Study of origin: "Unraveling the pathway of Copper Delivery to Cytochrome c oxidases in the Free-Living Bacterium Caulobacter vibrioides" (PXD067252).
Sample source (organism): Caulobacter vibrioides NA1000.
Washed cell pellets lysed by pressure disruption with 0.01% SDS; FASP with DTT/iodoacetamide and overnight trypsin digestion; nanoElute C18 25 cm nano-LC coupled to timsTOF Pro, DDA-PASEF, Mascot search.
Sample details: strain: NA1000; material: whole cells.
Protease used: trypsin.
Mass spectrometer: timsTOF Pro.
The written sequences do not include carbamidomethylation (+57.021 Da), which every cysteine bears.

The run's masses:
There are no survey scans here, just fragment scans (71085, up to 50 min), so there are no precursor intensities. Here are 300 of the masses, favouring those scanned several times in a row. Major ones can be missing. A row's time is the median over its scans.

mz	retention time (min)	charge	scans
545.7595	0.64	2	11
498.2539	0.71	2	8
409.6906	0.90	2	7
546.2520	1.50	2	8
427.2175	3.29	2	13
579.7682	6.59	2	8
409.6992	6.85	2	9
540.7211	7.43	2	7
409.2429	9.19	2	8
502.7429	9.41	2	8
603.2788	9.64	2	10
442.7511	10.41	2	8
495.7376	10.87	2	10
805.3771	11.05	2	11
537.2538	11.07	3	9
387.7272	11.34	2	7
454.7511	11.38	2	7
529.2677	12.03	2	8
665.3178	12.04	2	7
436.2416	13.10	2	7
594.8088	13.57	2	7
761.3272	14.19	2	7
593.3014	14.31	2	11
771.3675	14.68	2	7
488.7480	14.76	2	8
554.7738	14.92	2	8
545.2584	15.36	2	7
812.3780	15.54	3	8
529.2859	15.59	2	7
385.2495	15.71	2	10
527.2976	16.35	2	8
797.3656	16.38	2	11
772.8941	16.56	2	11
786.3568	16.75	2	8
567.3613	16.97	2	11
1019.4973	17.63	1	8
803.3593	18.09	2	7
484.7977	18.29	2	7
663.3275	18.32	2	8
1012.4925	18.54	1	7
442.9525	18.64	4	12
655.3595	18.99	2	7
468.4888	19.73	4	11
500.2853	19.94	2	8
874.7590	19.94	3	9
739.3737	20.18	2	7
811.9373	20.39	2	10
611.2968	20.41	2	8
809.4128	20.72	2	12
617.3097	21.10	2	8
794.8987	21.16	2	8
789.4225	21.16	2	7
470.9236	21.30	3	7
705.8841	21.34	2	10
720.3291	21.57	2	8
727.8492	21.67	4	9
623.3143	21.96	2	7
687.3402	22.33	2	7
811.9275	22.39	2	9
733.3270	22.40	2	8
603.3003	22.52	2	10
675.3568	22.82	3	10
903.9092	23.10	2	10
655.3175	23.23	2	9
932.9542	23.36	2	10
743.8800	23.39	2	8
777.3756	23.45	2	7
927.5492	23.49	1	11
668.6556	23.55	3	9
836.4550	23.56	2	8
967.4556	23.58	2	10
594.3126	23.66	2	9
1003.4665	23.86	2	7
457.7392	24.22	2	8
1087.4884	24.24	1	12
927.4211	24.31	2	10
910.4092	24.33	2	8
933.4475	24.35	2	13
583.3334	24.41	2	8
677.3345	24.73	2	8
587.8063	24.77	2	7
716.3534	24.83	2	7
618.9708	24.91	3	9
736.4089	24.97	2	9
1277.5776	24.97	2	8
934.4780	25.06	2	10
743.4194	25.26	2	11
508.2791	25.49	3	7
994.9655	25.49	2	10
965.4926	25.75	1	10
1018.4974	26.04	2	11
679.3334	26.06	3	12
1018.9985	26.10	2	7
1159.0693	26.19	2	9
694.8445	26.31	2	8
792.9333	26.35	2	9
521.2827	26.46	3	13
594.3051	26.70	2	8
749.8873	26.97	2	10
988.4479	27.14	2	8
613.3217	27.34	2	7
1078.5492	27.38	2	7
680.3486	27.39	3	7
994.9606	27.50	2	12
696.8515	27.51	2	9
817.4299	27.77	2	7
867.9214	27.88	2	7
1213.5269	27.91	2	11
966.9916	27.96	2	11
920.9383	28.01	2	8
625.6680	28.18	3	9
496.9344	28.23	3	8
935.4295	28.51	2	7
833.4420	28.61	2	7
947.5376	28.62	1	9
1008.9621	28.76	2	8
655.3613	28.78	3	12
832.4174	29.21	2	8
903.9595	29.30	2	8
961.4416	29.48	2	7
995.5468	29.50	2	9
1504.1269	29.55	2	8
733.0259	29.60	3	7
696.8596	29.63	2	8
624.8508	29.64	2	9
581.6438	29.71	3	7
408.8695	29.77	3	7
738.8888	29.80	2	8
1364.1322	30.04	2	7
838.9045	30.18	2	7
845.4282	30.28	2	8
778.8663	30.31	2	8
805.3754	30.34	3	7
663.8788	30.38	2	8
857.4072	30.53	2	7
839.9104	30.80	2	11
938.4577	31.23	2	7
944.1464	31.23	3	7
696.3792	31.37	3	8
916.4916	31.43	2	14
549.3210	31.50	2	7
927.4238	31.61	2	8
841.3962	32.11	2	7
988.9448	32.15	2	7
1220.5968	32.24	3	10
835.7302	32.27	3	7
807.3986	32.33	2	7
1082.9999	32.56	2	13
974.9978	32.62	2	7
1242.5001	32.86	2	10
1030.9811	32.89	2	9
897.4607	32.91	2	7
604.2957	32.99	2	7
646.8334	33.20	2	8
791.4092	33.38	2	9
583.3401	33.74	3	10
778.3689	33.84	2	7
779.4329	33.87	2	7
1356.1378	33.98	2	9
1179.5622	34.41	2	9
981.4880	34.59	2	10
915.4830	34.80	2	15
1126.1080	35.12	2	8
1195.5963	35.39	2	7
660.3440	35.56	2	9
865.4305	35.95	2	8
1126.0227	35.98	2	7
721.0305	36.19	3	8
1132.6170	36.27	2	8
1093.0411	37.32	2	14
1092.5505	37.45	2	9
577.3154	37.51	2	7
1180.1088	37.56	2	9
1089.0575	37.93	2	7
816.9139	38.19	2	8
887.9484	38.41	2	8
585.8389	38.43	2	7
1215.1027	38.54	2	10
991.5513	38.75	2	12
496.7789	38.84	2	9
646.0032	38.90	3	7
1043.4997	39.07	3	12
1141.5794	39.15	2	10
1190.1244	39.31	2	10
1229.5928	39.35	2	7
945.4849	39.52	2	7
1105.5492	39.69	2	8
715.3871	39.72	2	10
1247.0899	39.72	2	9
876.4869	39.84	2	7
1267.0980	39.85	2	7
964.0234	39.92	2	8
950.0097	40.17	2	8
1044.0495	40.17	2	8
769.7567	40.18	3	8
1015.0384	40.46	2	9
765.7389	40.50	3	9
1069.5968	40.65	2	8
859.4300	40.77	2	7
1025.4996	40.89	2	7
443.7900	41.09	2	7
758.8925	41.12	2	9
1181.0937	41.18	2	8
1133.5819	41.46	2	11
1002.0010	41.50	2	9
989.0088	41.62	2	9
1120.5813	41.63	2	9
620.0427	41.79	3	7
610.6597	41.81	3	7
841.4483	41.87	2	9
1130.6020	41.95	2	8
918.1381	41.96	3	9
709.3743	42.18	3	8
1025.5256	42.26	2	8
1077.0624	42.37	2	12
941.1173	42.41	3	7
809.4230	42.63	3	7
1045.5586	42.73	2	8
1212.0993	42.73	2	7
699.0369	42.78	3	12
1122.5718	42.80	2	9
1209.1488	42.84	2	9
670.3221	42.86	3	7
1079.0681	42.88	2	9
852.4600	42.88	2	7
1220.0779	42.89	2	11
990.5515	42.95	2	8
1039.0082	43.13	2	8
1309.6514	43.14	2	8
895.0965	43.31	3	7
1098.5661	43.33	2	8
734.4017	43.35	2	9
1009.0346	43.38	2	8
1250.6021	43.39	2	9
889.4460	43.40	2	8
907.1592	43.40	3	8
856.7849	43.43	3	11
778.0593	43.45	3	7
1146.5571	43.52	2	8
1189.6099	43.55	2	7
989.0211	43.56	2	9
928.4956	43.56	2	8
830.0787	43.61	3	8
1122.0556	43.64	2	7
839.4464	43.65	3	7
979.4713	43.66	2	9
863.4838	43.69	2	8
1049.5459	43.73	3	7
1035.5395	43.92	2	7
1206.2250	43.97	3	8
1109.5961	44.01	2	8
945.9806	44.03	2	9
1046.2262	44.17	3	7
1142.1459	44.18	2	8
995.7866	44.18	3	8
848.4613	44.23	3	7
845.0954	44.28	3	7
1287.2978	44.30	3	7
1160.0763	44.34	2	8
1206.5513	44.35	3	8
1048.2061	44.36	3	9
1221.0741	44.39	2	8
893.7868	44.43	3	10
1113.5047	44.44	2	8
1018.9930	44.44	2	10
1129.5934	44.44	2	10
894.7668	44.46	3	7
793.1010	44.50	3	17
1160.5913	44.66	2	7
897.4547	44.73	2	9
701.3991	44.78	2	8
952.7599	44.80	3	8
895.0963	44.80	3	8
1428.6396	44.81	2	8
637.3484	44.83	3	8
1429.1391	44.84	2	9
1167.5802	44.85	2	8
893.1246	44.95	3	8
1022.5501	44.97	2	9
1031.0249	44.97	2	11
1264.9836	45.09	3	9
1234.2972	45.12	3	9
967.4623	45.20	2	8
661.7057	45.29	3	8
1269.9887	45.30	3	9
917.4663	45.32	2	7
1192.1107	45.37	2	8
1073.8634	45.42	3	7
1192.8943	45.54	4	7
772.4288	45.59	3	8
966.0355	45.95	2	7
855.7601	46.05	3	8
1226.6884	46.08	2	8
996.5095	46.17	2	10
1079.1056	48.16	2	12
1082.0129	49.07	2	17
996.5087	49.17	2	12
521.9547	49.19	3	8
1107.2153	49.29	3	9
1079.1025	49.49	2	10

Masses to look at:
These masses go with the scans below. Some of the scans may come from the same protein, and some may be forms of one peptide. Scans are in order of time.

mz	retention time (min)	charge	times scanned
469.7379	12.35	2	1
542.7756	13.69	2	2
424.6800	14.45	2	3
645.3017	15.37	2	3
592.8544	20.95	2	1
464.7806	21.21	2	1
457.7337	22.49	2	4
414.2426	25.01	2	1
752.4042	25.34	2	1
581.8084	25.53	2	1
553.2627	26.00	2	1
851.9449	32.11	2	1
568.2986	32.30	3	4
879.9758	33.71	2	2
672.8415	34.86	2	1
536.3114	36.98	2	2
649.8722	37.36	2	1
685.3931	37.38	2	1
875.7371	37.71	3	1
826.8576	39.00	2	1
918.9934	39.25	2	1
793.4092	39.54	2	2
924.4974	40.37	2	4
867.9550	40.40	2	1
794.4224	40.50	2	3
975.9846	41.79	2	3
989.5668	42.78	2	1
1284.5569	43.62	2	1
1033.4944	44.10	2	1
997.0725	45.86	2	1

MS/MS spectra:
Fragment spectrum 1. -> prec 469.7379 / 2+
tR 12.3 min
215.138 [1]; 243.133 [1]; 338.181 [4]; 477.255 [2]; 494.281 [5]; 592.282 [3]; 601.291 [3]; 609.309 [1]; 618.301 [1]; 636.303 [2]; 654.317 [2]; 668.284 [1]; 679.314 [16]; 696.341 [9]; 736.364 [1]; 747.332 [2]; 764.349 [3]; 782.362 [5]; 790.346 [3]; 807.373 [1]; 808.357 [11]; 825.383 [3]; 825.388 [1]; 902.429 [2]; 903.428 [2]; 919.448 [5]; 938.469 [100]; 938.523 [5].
Matched peaks: 215.138 a2; 243.133 b2; 338.181 y2; 477.255 y3-NH3; 494.281 y3; 592.282 y4-NH3; 601.291 b5; 609.309 y4; 679.314 y5-NH3; 696.341 y5; 736.364 a6; 747.332 b6-NH3; 764.349 b6; 807.373 y6-H2O; 808.357 y6-NH3; 825.383 y6; 938.469 precursor
Rank 1: LESDRYR, probability 99%
Source protein: DUF4136 domain-containing protein (CCNA_00124, A0A0H3C597)

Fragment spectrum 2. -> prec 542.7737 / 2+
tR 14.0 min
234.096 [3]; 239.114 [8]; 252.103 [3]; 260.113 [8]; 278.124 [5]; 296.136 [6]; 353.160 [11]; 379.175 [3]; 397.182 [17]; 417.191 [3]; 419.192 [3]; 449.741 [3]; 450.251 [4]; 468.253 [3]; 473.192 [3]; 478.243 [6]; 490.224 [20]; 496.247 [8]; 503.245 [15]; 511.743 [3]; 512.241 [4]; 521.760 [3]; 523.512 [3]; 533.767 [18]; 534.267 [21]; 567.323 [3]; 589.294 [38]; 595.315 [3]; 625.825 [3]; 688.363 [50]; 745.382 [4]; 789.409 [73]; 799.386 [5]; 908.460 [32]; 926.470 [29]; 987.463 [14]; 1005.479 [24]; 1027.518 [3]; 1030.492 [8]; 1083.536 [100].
Matched peaks: 239.114 int. TH; 278.124 b3-H2O; 296.136 b3; 379.175 b4-H2O; 397.182 b4; 419.192 y3; 468.253 a5; 478.243 b5-H2O; 490.224 y4; 496.247 b5; 533.767 precursor-H2O++; 534.267 precursor-H2O++ M+1; 567.323 a6; 589.294 y5; 595.315 b6; 688.363 y6; 789.409 y7; 908.460 y8-H2O; 926.470 y8; 1027.518 y9
Rank 1: GTHTVVAEDR, probability 99%
Source protein: Uridylate kinase (pyrH, Q9A705)

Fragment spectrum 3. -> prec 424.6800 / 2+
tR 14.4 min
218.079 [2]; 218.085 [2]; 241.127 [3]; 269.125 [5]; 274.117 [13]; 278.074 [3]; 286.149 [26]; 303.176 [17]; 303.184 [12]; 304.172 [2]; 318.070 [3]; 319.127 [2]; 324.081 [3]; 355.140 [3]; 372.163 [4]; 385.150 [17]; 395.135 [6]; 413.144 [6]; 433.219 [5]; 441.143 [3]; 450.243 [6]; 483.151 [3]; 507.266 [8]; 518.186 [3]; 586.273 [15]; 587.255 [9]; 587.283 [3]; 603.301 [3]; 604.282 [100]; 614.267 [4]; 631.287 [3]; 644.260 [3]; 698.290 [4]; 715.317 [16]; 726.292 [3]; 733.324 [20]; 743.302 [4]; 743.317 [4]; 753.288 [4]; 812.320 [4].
Matched peaks: none
Rank 1: no reliable match

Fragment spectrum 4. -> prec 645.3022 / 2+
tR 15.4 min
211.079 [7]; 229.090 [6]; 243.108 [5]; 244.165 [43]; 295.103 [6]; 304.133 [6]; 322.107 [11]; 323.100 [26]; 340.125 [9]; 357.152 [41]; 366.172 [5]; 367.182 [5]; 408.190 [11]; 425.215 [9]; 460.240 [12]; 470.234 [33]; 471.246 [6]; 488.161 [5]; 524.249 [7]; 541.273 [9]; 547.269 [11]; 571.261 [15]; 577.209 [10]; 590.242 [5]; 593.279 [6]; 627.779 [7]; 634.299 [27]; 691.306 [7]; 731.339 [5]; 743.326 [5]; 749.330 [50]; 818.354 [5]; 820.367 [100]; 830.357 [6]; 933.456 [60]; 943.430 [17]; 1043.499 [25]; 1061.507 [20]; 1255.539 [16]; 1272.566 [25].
Matched peaks: 211.079 b2-H2O; 229.090 b2; 243.108 int. NQ; 244.165 y2; 340.125 b3-NH3; 357.152 b3; 460.240 y4; 470.234 b4; 524.249 b5-NH3; 541.273 b5; 547.269 y5; 634.299 y6; 743.326 b7; 749.330 y7; 820.367 y8; 830.357 b8; 933.456 y9; 1043.499 y10-H2O; 1061.507 y10
Rank 1: NNQLADSSTDPK, probability 99%
Source protein: Microsomal dipeptidase (CCNA_02832, A0A0H3CAT8)

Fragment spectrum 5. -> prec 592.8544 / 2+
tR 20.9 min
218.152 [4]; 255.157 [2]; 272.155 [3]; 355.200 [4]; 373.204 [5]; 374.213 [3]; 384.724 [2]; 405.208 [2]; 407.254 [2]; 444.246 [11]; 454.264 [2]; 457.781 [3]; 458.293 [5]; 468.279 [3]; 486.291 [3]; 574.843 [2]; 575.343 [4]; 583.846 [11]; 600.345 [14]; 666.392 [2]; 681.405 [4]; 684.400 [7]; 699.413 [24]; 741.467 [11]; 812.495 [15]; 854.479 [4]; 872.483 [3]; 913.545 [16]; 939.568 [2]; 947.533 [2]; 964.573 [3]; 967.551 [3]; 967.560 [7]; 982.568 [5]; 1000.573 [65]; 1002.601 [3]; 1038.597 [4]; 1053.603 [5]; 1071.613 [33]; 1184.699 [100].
Matched peaks: 218.152 y2; 355.200 b4-H2O; 373.204 b4; 444.246 y4; 458.293 a5; 468.279 b5-H2O; 486.291 b5; 583.846 precursor-H2O++; 600.345 y5; 681.405 y6-H2O; 699.413 y6; 741.467 b7; 812.495 y7; 913.545 y8; 967.560 b9; 982.568 y9-H2O; 1000.573 y9; 1038.597 b10; 1053.603 y10-H2O; 1071.613 y10; 1184.699 precursor
Rank 1: LASTIVRPEAK, probability 99%
Source protein: DUF4136 domain-containing protein (CCNA_00124, A0A0H3C597)

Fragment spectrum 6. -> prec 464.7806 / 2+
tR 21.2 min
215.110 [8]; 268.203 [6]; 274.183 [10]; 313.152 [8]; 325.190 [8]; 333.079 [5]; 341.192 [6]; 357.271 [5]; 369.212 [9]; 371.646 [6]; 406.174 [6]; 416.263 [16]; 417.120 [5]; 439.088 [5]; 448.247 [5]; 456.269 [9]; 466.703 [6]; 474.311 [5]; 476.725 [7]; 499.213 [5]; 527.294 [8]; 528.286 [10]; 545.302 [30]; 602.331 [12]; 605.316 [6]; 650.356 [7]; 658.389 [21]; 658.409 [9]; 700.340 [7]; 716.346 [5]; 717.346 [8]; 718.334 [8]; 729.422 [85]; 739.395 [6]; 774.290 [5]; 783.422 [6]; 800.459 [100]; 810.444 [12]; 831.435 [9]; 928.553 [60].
Matched peaks: 369.212 b8-NH3++; 416.263 y4; 456.269 precursor-NH3++; 527.294 y5-H2O; 545.302 y5; 658.389 y6; 729.422 y7; 800.459 y8; 928.553 precursor
Rank 1: KAALEALGR, probability 99%
Source protein: Microsomal dipeptidase (CCNA_02832, A0A0H3CAT8)

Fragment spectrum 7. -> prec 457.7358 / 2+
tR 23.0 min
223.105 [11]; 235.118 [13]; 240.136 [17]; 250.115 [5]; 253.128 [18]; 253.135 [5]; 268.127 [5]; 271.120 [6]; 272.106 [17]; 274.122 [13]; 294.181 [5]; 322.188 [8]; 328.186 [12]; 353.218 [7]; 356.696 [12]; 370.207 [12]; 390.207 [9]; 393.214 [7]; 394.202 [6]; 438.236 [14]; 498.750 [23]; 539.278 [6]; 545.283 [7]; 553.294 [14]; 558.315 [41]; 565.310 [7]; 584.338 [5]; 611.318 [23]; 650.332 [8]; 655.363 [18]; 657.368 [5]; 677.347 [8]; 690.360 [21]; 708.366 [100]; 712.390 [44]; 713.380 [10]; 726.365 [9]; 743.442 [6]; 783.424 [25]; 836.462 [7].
Matched peaks: 322.188 y2; 328.186 y5++; 356.696 y6++; 558.315 y4; 655.363 y5; 712.390 y6; 783.424 y7
Rank 1: MAGPVHFR, probability 99%
Source protein: Microsomal dipeptidase (CCNA_02832, A0A0H3CAT8)

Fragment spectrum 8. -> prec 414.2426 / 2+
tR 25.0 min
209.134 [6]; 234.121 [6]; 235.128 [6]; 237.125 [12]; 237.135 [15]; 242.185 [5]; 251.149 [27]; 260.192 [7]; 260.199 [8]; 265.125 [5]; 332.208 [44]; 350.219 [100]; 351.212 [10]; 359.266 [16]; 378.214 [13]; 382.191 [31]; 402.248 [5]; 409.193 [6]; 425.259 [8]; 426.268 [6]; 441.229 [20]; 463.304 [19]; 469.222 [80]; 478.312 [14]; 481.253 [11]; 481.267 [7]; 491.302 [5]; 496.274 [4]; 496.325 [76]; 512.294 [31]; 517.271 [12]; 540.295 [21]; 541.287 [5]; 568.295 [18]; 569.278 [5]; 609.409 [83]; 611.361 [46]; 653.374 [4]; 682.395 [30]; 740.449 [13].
Matched peaks: 242.185 y2-H2O; 260.199 y2; 350.219 int. LHV; 359.266 y3; 382.191 int. MLH; 441.229 a4; 463.304 int. LHVL; 469.222 b4; 478.312 y4-H2O; 496.325 y4; 540.295 a5; 568.295 b5; 609.409 y5; 740.449 y6
Rank 1: SMLHVLK, probability 99%
Source protein: Microsomal dipeptidase (CCNA_02832, A0A0H3CAT8)

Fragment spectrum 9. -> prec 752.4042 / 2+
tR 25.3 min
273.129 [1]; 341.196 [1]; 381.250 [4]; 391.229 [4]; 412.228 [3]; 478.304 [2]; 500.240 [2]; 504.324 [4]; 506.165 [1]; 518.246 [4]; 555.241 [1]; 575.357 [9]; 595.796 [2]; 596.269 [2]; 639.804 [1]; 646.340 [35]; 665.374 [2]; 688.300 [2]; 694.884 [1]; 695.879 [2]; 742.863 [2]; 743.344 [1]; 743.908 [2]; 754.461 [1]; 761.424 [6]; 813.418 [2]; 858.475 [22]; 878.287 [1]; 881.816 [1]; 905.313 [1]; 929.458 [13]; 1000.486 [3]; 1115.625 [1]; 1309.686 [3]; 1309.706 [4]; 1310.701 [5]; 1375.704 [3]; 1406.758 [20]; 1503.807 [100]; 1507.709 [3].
Matched peaks: 341.196 y3; 381.250 int. PVLA; 391.229 b4; 412.228 y4; 478.304 int. PPVLA; 500.240 int. PHAGH; 504.324 b5; 575.357 b6; 646.340 y6; 694.884 y14-H2O++; 743.344 y7-H2O; 743.908 precursor-NH3++; 858.475 b9; 929.458 y9; 1000.486 y10; 1309.706 y13; 1310.701 y13 M+1; 1406.758 y14; 1503.807 precursor
Rank 1: PPPVLAPADPHAGHK, probability 99%
Source protein: Copper resistance protein B (CCNA_01016, A0A0H3C699)

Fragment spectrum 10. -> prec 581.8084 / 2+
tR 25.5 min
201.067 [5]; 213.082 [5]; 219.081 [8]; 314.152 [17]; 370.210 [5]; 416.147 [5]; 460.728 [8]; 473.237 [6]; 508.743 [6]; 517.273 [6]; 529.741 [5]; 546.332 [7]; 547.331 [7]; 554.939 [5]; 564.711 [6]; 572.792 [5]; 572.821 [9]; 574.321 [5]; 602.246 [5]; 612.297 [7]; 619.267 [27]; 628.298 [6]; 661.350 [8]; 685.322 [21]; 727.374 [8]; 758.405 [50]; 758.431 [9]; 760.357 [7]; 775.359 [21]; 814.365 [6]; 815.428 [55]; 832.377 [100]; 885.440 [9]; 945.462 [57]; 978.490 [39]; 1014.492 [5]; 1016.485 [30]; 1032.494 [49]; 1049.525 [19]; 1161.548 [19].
Matched peaks: 546.332 y6; 661.350 y7; 758.405 y8; 815.428 y9; 945.462 b10; 978.490 y10; 1032.494 y11-NH3; 1049.525 y11
Rank 1: IAYGPDAVSAAK, probability 99%
Source protein: Large ribosomal subunit protein uL10 (rplJ, B8GZW1)

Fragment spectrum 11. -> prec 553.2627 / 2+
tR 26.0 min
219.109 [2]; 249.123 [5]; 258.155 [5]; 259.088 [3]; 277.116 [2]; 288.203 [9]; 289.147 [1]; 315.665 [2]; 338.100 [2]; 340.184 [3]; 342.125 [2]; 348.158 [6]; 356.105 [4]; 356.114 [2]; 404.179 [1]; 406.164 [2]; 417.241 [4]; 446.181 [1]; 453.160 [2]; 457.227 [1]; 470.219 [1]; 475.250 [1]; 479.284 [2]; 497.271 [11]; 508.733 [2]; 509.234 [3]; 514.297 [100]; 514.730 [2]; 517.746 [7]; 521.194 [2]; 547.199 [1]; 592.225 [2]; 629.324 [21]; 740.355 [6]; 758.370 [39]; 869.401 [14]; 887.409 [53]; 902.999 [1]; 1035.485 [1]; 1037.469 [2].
Matched peaks: 219.109 b2; 249.123 int. FE-CO; 277.116 int. FE; 288.203 y2; 340.184 int. PEL; 348.158 b3; 417.241 y3; 497.271 y4-NH3; 508.733 y8-H2O++; 509.234 y8-NH3++; 514.297 y4; 517.746 y8++; 592.225 b5; 629.324 y5; 740.355 y6-H2O; 758.370 y6; 869.401 y7-H2O; 887.409 y7
Rank 1: AFEEDPELR, probability 99%
Source protein: DUF2939 domain-containing protein (CCNA_01828, A0A0H3C8W7)

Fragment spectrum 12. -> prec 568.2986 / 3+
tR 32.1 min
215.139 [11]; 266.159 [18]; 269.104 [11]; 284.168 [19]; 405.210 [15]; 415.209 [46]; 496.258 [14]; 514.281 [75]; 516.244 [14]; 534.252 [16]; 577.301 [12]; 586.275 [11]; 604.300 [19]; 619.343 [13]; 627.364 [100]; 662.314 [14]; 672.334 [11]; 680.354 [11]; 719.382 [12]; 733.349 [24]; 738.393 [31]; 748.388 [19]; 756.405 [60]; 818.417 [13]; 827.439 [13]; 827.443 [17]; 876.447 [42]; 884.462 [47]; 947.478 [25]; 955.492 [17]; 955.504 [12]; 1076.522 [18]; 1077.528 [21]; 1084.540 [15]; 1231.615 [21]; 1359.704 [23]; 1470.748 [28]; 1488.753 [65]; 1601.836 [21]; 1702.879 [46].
Matched peaks: 215.139 b2; 266.159 y2-H2O; 269.104 int. MH; 284.168 y2; 405.210 int. EKF; 415.209 y3; 514.281 y4; 534.252 int. EKFE; 619.343 b5; 627.364 y5; 680.354 y12++; 738.393 y6-H2O; 748.388 b6; 756.405 y6; 827.443 y7; 876.447 b8; 884.462 y8; 947.478 b9; 955.504 y9; 1076.522 b10; 1077.528 b10 M+1; 1084.540 y10; 1231.615 y11; 1359.704 y12; 1470.748 y13-H2O; 1488.753 y13; 1601.836 y14; 1702.879 precursor
Rank 1: TIEKFEAGAEIVMHK, probability 99%
Source protein: DUF4136 domain-containing protein (CCNA_00124, A0A0H3C597)

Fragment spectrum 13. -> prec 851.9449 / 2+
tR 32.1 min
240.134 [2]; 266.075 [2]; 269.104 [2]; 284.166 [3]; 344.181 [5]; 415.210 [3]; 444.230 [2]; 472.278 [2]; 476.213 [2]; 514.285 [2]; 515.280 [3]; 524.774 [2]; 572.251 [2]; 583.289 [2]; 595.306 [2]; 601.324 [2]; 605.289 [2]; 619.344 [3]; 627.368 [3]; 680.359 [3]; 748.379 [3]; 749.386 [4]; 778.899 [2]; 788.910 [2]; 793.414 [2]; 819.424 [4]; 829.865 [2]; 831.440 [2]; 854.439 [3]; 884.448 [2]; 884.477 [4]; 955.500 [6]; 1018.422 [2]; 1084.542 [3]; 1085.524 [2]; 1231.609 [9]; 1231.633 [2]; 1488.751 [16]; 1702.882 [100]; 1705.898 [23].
The same neutral mass as scan 12, at another charge and at about the same time. Recurring here: scan 12's y4, y5, y8, y9, y10, y11, y12++ and y13.
Matched peaks: 284.166 y2; 344.181 b3; 415.210 y3; 472.278 b4; 514.285 y4; 595.306 b11++; 601.324 b5-H2O; 619.344 b5; 627.368 y5; 680.359 y12++; 748.379 b6; 778.899 b14++; 819.424 b7; 884.477 y8; 955.500 y9; 1084.542 y10; 1231.609 y11; 1488.751 y13; 1702.882 precursor
Rank 1: TIEKFEAGAEIVMHK, probability 99%
Source protein: DUF4136 domain-containing protein (CCNA_00124, A0A0H3C597)

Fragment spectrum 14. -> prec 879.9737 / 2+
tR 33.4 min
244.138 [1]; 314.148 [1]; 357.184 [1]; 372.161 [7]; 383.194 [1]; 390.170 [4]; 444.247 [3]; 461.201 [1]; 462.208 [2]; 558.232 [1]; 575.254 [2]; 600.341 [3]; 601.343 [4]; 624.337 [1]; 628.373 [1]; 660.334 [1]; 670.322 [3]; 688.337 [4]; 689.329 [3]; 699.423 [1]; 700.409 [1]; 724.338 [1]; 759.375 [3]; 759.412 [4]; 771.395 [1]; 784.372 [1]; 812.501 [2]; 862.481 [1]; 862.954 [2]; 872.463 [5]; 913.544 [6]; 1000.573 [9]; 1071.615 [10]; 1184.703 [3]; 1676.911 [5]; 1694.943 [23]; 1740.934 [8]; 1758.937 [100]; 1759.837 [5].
Compared with scan 5, this peptide measures about 574.24 Da heavier. Recurring here: scan 5's y4, y5, y6, y7, y8, y9 and y10.
Matched peaks: 372.161 b3-H2O; 390.170 b3; 444.247 y4; 461.201 b4; 558.232 b5-NH3; 575.254 b5; 600.341 y5; 624.337 b6-CH4SO; 670.322 b6-H2O; 688.337 b6; 699.423 y6; 759.375 b7; 771.395 b14++; 812.501 y7; 913.544 y8; 1000.573 y9; 1071.615 y10; 1184.703 y11; 1758.937 precursor
Rank 1: EIM(ox)ANLASTIVRPEAK, probability 99%
Source protein: DUF4136 domain-containing protein (CCNA_00124, A0A0H3C597)

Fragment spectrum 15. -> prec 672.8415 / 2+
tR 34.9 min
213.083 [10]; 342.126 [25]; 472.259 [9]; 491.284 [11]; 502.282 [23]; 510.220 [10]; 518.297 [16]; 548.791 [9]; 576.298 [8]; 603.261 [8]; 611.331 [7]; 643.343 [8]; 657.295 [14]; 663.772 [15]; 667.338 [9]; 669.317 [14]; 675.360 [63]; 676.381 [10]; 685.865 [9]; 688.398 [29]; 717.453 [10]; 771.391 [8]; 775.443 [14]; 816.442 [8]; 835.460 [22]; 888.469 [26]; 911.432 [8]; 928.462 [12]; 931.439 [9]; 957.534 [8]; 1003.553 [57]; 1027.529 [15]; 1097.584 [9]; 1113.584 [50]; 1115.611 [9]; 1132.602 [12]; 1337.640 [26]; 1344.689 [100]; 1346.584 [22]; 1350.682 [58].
Matched peaks: 213.083 b2; 342.126 b3; 502.282 y9++; 510.220 b5; 518.297 y4; 657.295 b6; 688.398 y6; 835.460 y7; 1003.553 y9; 1132.602 y10
Rank 1: PDEPAFGLTLER, probability 80%
Source protein: DUF2939 domain-containing protein (CCNA_01828, A0A0H3C8W7), if the peptide is right

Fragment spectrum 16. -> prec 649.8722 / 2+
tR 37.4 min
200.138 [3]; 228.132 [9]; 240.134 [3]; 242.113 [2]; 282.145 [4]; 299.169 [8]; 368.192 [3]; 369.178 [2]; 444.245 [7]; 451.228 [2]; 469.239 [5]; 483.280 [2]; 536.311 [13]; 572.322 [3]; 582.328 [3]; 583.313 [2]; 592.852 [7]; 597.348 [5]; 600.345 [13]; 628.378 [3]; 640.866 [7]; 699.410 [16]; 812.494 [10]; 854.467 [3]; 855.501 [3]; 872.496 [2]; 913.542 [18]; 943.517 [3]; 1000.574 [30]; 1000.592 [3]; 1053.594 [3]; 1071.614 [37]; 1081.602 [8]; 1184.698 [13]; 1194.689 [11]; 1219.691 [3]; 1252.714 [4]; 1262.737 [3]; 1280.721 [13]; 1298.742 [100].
Compared with scan 5, this peptide measures about 114.04 Da heavier. The peaks in common include scan 5's y4, y7, y8, y9 and y10. Moved by the same mass: that scan's b7 to 855.501 (b8 here), b9 to 1081.602 (b10 here).
Matched peaks: 200.138 a2; 228.132 b2; 282.145 b3-NH3; 299.169 b3; 368.192 b4-H2O; 369.178 b4-NH3; 444.245 y4; 469.239 b5-H2O; 536.311 y10++; 582.328 b6-H2O; 583.313 b6-NH3; 592.852 y11++; 600.345 b6; 640.866 precursor-H2O++; 699.410 b7; 812.494 y7; 855.501 b8; 913.542 y8; 1000.574 y9; 1053.594 y10-H2O; 1071.614 y10; 1081.602 b10; 1184.698 y11; 1298.742 precursor
Rank 1: NLASTIVRPEAK, probability 99%
Source protein: DUF4136 domain-containing protein (CCNA_00124, A0A0H3C597)

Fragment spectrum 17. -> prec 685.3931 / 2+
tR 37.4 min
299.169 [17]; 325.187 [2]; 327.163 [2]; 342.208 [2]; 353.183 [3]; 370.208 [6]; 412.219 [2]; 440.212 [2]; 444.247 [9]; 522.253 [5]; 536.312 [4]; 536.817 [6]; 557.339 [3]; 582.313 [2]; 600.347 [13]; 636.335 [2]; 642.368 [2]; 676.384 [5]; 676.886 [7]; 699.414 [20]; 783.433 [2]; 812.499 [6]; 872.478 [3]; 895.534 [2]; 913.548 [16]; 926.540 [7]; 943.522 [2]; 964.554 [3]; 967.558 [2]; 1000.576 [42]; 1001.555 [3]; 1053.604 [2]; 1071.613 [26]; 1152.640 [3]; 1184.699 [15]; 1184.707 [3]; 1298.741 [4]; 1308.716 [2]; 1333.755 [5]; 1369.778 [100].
Relative to scan 16, the neutral mass is about 71.04 Da heavier. The peaks in common include scan 16's y4, y7, y8, y9, y10, y10++ and y11. Moved by the same mass: scan 16's b2 to 299.169 (b3 here), b3 to 370.208 (b4 here), b8 to 926.540 (b9 here), b10 to 1152.640 (b11 here).
Matched peaks: 299.169 b3; 353.183 b4-NH3; 370.208 b4; 440.212 b5-NH3; 444.247 y4; 536.312 y10++; 536.817 y10++ M+1; 600.347 y5; 676.384 precursor-H2O++; 676.886 precursor-NH3++; 699.414 y6; 812.499 y7; 895.534 y8-H2O; 913.548 y8; 926.540 b9; 1000.576 y9; 1053.604 y10-H2O; 1071.613 y10; 1152.640 b11; 1184.699 y11; 1298.741 y12; 1369.778 precursor
Rank 1: ANLASTIVRPEAK, probability 99%
Source protein: DUF4136 domain-containing protein (CCNA_00124, A0A0H3C597)

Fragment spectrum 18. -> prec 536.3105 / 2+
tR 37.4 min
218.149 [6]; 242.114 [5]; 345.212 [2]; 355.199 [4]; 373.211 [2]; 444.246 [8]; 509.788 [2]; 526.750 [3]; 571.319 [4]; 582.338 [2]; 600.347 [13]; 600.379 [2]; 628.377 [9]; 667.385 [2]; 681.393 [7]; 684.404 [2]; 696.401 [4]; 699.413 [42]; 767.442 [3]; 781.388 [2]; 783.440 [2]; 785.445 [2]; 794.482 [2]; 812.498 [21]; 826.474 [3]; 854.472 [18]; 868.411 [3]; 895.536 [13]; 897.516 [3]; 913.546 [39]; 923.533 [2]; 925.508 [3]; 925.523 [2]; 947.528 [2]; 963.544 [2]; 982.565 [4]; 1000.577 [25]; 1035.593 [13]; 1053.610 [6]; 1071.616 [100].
Compared with scan 5, the neutral mass is about 113.09 Da lighter. Recurring here: scan 5's y2, y4, y5, y6, y7, y8 and y9. Shifted by that mass: that scan's b5 to 373.211 (b4 here), b7 to 628.377 (b6 here), b9 to 854.472 (b8 here), b10 to 925.508 (b9 here).
Matched peaks: 218.149 y2; 242.114 b3-H2O; 345.212 a4; 355.199 b4-H2O; 373.211 b4; 444.246 y4; 582.338 y5-H2O; 600.347 y5; 600.379 a6; 628.377 b6; 699.413 y6; 794.482 y7-H2O; 812.498 y7; 826.474 a8; 854.472 b8; 895.536 y8-H2O; 897.516 a9; 913.546 y8; 925.508 b9; 982.565 y9-H2O; 1000.577 y9; 1071.616 precursor
Rank 1: ASTIVRPEAK, probability 99%
Source protein: DUF4136 domain-containing protein (CCNA_00124, A0A0H3C597)

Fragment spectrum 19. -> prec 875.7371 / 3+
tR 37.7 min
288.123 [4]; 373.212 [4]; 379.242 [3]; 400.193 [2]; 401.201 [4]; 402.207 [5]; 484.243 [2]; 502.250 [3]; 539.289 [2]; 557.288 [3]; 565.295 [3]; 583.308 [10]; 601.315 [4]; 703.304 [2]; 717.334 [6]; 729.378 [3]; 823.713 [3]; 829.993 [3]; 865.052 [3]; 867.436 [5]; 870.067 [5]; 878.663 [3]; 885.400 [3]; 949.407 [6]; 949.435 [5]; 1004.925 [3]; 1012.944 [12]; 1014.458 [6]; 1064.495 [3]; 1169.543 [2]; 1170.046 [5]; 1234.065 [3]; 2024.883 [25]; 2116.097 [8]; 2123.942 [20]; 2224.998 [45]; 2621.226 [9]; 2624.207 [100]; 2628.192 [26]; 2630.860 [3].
Matched peaks: 400.193 y6++; 401.201 b4; 484.243 b5-H2O; 502.250 b5; 583.308 b6-H2O; 601.315 b6; 717.334 y11++; 729.378 b7; 870.067 precursor-NH3+++; 1012.944 y16++; 1169.543 y19++; 1170.046 y19++ M+1; 1234.065 y20++; 2024.883 y16; 2123.942 y17; 2224.998 y18
Rank 1: SAELTVQQGYDWFETADHRTDR, probability 90%
Source protein: DUF4136 domain-containing protein (CCNA_00124, A0A0H3C597)

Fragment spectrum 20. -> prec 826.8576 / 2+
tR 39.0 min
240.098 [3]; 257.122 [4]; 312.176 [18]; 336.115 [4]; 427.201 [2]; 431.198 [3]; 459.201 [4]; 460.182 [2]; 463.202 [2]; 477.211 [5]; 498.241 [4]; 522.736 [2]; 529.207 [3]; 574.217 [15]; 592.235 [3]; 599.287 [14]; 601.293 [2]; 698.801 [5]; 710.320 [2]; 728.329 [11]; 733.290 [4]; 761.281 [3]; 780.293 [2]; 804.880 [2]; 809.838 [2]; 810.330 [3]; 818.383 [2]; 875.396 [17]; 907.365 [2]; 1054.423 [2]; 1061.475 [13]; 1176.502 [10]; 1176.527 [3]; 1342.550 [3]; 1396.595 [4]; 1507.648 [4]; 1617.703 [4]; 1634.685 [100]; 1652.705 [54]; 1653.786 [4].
Matched peaks: 240.098 b2-NH3; 257.122 b2; 312.176 y2; 336.115 int. GYD; 427.201 y3; 459.201 b4-H2O; 460.182 b4-NH3; 477.211 b4; 498.241 y4; 574.217 b5-H2O; 592.235 b5; 599.287 y5; 698.801 y11++; 710.320 y6-H2O; 728.329 y6; 761.281 b6-NH3; 875.396 y7; 907.365 b7-H2O; 1054.423 b8; 1061.475 y8; 1176.502 y9; 1396.595 y11; 1652.705 precursor
Rank 1: QQGYDWFETADHR, probability 99%
Source protein: DUF4136 domain-containing protein (CCNA_00124, A0A0H3C597)

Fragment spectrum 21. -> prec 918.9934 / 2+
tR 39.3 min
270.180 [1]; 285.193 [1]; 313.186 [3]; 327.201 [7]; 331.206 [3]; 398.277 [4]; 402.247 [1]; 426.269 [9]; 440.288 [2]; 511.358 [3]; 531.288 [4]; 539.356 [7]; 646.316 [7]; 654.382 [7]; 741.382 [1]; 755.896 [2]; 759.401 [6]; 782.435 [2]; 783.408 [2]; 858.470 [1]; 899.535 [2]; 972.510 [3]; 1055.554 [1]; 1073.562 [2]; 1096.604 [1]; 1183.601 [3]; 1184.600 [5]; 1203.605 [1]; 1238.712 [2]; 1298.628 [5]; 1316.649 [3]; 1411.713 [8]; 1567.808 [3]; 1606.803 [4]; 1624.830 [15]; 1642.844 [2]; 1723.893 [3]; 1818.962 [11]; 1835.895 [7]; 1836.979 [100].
Matched peaks: 270.180 b3; 313.186 int. VGGV; 327.201 b4; 331.206 y3; 398.277 a5; 402.247 y4; 426.269 b5; 511.358 a6; 531.288 y5; 539.356 b6; 646.316 y6; 654.382 b7; 741.382 y7-H2O; 755.896 y14++; 759.401 y7; 782.435 b8; 858.470 y8; 972.510 y9; 1055.554 y10; 1183.601 y11; 1298.628 y12; 1411.713 y13; 1567.808 y15; 1606.803 y16-H2O; 1624.830 y16; 1723.893 y17; 1836.979 precursor
Rank 1: IVGGVLDQT(-h2o)NVLDEAGVR, probability 85%
Source protein: Large ribosomal subunit protein uL10 (rplJ, B8GZW1)

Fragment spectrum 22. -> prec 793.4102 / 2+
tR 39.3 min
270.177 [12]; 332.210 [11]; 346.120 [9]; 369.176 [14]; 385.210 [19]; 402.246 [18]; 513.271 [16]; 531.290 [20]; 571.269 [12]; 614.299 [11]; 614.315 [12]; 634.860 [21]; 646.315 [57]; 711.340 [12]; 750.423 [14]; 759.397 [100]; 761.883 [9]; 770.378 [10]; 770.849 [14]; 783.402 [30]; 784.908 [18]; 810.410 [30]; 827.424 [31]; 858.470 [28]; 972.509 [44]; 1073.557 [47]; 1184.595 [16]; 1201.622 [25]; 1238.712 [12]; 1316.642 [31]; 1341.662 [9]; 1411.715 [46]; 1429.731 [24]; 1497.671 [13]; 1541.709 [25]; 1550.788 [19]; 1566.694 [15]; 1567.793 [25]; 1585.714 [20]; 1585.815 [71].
Relative to scan 21, this peptide measures about 251.17 Da lighter. Shared peaks include scan 21's y4, y5, y6, y7, y8 and y9. Shifted by that mass: scan 21's y15 to 1316.642 (y12 here).
Matched peaks: 270.177 b3; 385.210 b4; 402.246 y4; 513.271 b5; 531.290 y5; 614.315 b6; 646.315 y6; 711.340 b7-NH3; 759.397 y7; 784.908 precursor-NH3++; 810.410 b8-NH3; 827.424 b8; 858.470 y8; 972.509 y9; 1073.557 y10; 1184.595 b11; 1201.622 y11; 1316.642 y12; 1411.715 b14; 1429.731 y13; 1585.815 precursor
Rank 1: GVLDQTNVLDEAGVR, probability 99%
Source protein: Large ribosomal subunit protein uL10 (rplJ, B8GZW1)

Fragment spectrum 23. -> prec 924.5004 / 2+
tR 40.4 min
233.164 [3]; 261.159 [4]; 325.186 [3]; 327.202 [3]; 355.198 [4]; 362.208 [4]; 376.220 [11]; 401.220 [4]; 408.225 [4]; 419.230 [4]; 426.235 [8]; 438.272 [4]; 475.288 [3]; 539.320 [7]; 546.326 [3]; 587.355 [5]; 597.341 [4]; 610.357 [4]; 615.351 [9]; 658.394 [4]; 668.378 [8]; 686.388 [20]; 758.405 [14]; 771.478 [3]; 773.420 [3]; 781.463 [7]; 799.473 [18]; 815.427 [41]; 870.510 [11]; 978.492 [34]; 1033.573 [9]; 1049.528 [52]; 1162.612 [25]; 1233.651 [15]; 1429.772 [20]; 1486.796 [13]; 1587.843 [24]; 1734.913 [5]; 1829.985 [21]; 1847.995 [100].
Relative to scan 10, this peptide measures about 685.38 Da heavier. Shared peaks include that scan's y6, y8, y9, y10 and y11.
Matched peaks: 233.164 a2; 261.159 b2; 325.186 int. GPVA; 355.198 int. TGPV; 362.208 b3; 376.220 y4; 401.220 b4-H2O; 419.230 b4; 475.288 y5; 546.326 y6; 587.355 a6; 597.341 b6-H2O; 615.351 b6; 658.394 a7; 668.378 b7-H2O; 686.388 b7; 758.405 y8; 771.478 a8; 781.463 b8-H2O; 799.473 b8; 815.427 y9; 870.510 b9; 978.492 y10; 1033.573 b10; 1049.528 y11; 1162.612 y12; 1233.651 y13; 1429.772 y15; 1486.796 y16; 1587.843 y17; 1734.913 y18; 1847.995 precursor
Rank 1: LFTGPVAIAYGPDAVSAAK, probability 99%
Source protein: Large ribosomal subunit protein uL10 (rplJ, B8GZW1)

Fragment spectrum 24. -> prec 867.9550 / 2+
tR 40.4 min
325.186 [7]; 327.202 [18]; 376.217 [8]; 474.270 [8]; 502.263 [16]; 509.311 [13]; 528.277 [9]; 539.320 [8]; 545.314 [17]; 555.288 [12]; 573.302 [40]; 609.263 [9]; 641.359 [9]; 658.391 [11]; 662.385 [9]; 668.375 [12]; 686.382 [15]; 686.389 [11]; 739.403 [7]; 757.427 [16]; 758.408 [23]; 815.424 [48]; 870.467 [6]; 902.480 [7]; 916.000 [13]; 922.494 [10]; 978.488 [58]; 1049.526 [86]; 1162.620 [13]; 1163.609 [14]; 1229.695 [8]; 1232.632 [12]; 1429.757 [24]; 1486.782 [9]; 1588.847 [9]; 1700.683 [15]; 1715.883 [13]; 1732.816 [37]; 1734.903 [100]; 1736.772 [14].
Compared with scan 23, the neutral mass is about 113.09 Da lighter. Shared peaks include scan 23's y4, y8, y9, y10, y11, y12, y15 and y16. Shifted by that mass: that scan's b6 to 502.263 (b5 here), b7 to 573.302 (b6 here), b8 to 686.389 (b7 here), b9 to 757.427 (b8 here).
Matched peaks: 325.186 int. GPVA; 376.217 y4; 474.270 a5; 502.263 b5; 555.288 b6-H2O; 573.302 b6; 658.391 a7; 668.375 b7-H2O; 686.389 b7; 739.403 b8-H2O; 757.427 b8; 758.408 y8; 815.424 y9; 902.480 b9-H2O; 978.488 y10; 1049.526 y11; 1162.620 y12; 1429.757 y15; 1486.782 y16; 1734.903 precursor
Rank 1: FTGPVAIAYGPDAVSAAK, probability 99%
Source protein: Large ribosomal subunit protein uL10 (rplJ, B8GZW1)

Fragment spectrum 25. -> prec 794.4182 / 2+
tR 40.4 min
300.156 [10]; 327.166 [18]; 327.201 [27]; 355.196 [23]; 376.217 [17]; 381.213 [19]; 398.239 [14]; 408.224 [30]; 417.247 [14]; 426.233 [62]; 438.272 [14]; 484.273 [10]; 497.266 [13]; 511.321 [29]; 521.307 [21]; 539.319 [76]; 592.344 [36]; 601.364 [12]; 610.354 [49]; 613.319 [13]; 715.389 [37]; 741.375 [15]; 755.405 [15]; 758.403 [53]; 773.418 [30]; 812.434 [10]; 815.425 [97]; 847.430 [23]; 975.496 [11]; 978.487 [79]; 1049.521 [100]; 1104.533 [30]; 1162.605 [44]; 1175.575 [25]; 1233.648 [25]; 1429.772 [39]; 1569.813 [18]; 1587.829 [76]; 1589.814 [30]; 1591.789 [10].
Compared with scan 24, this peptide measures about 147.07 Da lighter. Recurring here: scan 24's y4, y8, y9, y10, y11, y12 and y15. Moved by the same mass: that scan's b5 to 355.196 (b4 here), b6 to 426.233 (b5 here), b7 to 539.319 (b6 here), b8 to 610.354 (b7 here).
Matched peaks: 327.201 a4; 355.196 b4; 376.217 y4; 398.239 a5; 426.233 b5; 511.321 a6; 521.307 b6-H2O; 539.319 b6; 592.344 b7-H2O; 610.354 b7; 715.389 y15++; 741.375 y8-NH3; 755.405 b8-H2O; 758.403 y8; 773.418 b8; 812.434 b9-H2O; 815.425 y9; 978.487 y10; 1049.521 y11; 1162.605 y12; 1233.648 y13; 1429.772 y15; 1587.829 precursor
Rank 1: TGPVAIAYGPDAVSAAK, probability 99%
Source protein: Large ribosomal subunit protein uL10 (rplJ, B8GZW1)

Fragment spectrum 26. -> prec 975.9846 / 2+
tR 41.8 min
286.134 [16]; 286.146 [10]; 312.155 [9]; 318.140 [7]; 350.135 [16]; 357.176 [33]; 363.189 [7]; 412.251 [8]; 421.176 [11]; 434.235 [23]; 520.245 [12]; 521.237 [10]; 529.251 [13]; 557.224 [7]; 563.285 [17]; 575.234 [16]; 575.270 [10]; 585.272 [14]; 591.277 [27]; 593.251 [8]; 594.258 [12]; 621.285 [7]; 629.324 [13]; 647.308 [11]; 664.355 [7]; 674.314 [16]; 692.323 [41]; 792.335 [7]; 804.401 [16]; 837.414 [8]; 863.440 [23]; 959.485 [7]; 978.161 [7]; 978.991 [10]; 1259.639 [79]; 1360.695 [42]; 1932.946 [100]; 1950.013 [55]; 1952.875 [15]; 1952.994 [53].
Matched peaks: 350.135 int. DAY; 357.176 b4; 434.235 y4; 520.245 b5; 563.285 a6; 591.277 b6; 674.314 b7-H2O; 692.323 b7; 863.440 y8; 1259.639 y12; 1360.695 y13
Rank 1: AVDAYATPDAIAQMVATSR, probability 90%
Source protein: DUF2939 domain-containing protein (CCNA_01828, A0A0H3C8W7)

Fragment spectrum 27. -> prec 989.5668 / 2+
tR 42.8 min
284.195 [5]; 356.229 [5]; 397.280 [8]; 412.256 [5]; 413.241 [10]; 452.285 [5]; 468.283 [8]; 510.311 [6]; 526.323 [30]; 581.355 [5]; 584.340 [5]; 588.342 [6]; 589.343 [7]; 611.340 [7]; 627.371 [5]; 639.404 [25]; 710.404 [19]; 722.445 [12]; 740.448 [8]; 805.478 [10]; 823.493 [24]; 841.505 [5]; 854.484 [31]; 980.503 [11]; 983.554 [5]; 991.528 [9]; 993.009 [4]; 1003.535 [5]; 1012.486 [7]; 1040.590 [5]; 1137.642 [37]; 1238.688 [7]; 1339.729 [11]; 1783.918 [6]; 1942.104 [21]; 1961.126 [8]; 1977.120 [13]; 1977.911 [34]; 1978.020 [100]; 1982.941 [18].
Matched peaks: 284.195 b3; 397.280 b4; 413.241 int. ITTP; 526.323 b5; 611.340 y13-NH3++; 639.404 b6; 722.445 b7-H2O; 740.448 b7; 823.493 b8-H2O; 841.505 b8; 854.484 y9; 1040.590 y11; 1137.642 y12; 1238.688 y13; 1339.729 y14
Rank 1: VAIIEITTPSVPANGIGLGR, probability 90%
Source protein: TonB-dependent receptor (CCNA_03096, A0A0H3CC95)

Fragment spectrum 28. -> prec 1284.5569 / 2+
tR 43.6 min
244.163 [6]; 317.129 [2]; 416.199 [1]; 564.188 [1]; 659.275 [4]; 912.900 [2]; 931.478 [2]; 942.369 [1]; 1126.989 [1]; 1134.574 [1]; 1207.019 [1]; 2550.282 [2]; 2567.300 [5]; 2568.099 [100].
Matched peaks: 244.163 y2; 317.129 b3; 416.199 b4; 1134.574 y10; 2568.099 precursor
Rank 1: GVCVGADWDGGGGMDGFEDITDLPK, probability 60%
Source protein: Microsomal dipeptidase (CCNA_02832, A0A0H3CAT8), if the peptide is right

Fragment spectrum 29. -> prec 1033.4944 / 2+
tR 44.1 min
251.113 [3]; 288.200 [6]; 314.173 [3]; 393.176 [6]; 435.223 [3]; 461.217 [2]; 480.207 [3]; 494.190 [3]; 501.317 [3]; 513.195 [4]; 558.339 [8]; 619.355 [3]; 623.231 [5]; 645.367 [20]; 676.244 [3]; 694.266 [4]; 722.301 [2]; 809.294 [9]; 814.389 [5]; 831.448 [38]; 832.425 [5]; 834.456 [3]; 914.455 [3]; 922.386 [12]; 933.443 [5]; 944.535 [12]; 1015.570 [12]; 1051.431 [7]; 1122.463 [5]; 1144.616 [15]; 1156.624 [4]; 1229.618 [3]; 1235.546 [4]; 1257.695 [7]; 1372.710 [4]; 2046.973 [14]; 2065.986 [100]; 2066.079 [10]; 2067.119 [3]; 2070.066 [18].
Matched peaks: 288.200 y2; 314.173 int. IEA; 501.317 y4; 558.339 y5; 623.231 b6; 645.367 y6; 676.244 b7-H2O; 694.266 b7; 809.294 b8; 831.448 y7; 922.386 b9; 933.443 y17++; 944.535 y8; 1015.570 y9; 1051.431 b10; 1122.463 b11; 1144.616 y10; 1235.546 b12; 1257.695 y11; 1372.710 y12; 2065.986 precursor
Rank 1: AEGYSDADIEAIWSGNVLR, probability 99%
Source protein: Microsomal dipeptidase (CCNA_02832, A0A0H3CAT8)

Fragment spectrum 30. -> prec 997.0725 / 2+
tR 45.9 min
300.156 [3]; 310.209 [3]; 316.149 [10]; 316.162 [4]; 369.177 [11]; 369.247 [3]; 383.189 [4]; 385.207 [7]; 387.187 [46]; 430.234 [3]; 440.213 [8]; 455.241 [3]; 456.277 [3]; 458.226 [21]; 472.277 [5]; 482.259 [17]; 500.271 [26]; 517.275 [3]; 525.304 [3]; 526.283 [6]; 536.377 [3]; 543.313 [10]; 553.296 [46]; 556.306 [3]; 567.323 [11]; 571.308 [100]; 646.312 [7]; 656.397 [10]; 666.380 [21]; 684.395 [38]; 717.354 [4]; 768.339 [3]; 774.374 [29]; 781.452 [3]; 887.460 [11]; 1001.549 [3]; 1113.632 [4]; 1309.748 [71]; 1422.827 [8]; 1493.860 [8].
Matched peaks: 300.156 int. VEA; 316.149 b3; 369.177 b4-H2O; 369.247 int. AIAI; 385.207 int. EAIA; 387.187 b4; 472.277 a5; 482.259 b5-H2O; 500.271 b5; 517.275 y4; 536.377 int. PVIIL; 543.313 a6; 553.296 b6-H2O; 571.308 b6; 646.312 y5; 656.397 a7; 666.380 b7-H2O; 684.395 b7; 717.354 y6; 774.374 y7; 781.452 b8; 887.460 y8; 1113.632 y10; 1309.748 y12; 1422.827 y13; 1493.860 y14
Rank 1: SVEAIAIPVIILGAELDNR, probability 99%
Source protein: Lysophospholipase L2 (CCNA_02336, A0A0H3CAE8)

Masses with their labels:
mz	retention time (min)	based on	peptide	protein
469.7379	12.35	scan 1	LESDRYR	DUF4136 domain-containing protein (A0A0H3C597)
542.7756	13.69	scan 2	GTHTVVAEDR	pyrH
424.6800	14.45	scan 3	not assigned	-
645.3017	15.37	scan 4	NNQLADSSTDPK	Microsomal dipeptidase (A0A0H3CAT8)
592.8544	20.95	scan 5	LASTIVRPEAK	DUF4136 domain-containing protein (A0A0H3C597)
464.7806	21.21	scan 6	KAALEALGR	Microsomal dipeptidase (A0A0H3CAT8)
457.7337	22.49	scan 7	MAGPVHFR	Microsomal dipeptidase (A0A0H3CAT8)
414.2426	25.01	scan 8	SMLHVLK	Microsomal dipeptidase (A0A0H3CAT8)
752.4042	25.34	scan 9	PPPVLAPADPHAGHK	Copper resistance protein B (A0A0H3C699)
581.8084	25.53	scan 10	IAYGPDAVSAAK	rplJ
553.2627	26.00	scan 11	AFEEDPELR	DUF2939 domain-containing protein (A0A0H3C8W7)
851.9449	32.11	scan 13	TIEKFEAGAEIVMHK	DUF4136 domain-containing protein (A0A0H3C597)
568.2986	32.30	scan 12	TIEKFEAGAEIVMHK	DUF4136 domain-containing protein (A0A0H3C597)
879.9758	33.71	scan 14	EIM(ox)ANLASTIVRPEAK	DUF4136 domain-containing protein (A0A0H3C597)
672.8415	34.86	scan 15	PDEPAFGLTLER (uncertain)	DUF2939 domain-containing protein (A0A0H3C8W7), if the peptide is right
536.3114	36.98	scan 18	ASTIVRPEAK	DUF4136 domain-containing protein (A0A0H3C597)
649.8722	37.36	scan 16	NLASTIVRPEAK	DUF4136 domain-containing protein (A0A0H3C597)
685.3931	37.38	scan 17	ANLASTIVRPEAK	DUF4136 domain-containing protein (A0A0H3C597)
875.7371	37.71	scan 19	SAELTVQQGYDWFETADHRTDR	DUF4136 domain-containing protein (A0A0H3C597)
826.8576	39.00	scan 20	QQGYDWFETADHR	DUF4136 domain-containing protein (A0A0H3C597)
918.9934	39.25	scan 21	IVGGVLDQT(-h2o)NVLDEAGVR	rplJ
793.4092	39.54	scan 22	GVLDQTNVLDEAGVR	rplJ
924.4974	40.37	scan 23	LFTGPVAIAYGPDAVSAAK	rplJ
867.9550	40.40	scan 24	FTGPVAIAYGPDAVSAAK	rplJ
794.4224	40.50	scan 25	TGPVAIAYGPDAVSAAK	rplJ
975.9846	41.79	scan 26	AVDAYATPDAIAQMVATSR	DUF2939 domain-containing protein (A0A0H3C8W7)
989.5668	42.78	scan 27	VAIIEITTPSVPANGIGLGR	TonB-dependent receptor (A0A0H3CC95)
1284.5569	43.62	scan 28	GVCVGADWDGGGGMDGFEDITDLPK (uncertain)	Microsomal dipeptidase (A0A0H3CAT8), if the peptide is right
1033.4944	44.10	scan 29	AEGYSDADIEAIWSGNVLR	Microsomal dipeptidase (A0A0H3CAT8)
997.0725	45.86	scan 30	SVEAIAIPVIILGAELDNR	Lysophospholipase L2 (A0A0H3CAE8)

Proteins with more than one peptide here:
- Scans 1, 5, 12, 13, 14, 16, 17, 18, 19 and 20: 9 peptides of DUF4136 domain-containing protein (CCNA_00124, A0A0H3C597). These scans cover residues 45-51, 73-94, 151-165 and 180-195 of its 195 residues.
- Scans 4, 6, 7, 8 and 29: 5 peptides of Microsomal dipeptidase (CCNA_02832, A0A0H3CAT8). These scans cover residues 186-205, 300-308, 347-353 and 390-408 of its 422 residues. Scan 28 may belong here too.
- Scans 10, 21, 22, 23, 24 and 25: 6 peptides of Large ribosomal subunit protein uL10 (rplJ, B8GZW1). These scans cover residues 73-91 and 105-122 of its 172 residues.
- Scans 11 and 26: 2 peptides of DUF2939 domain-containing protein (CCNA_01828, A0A0H3C8W7). These scans cover residues 71-79 and 98-116 of its 191 residues. Scan 15 may belong here too.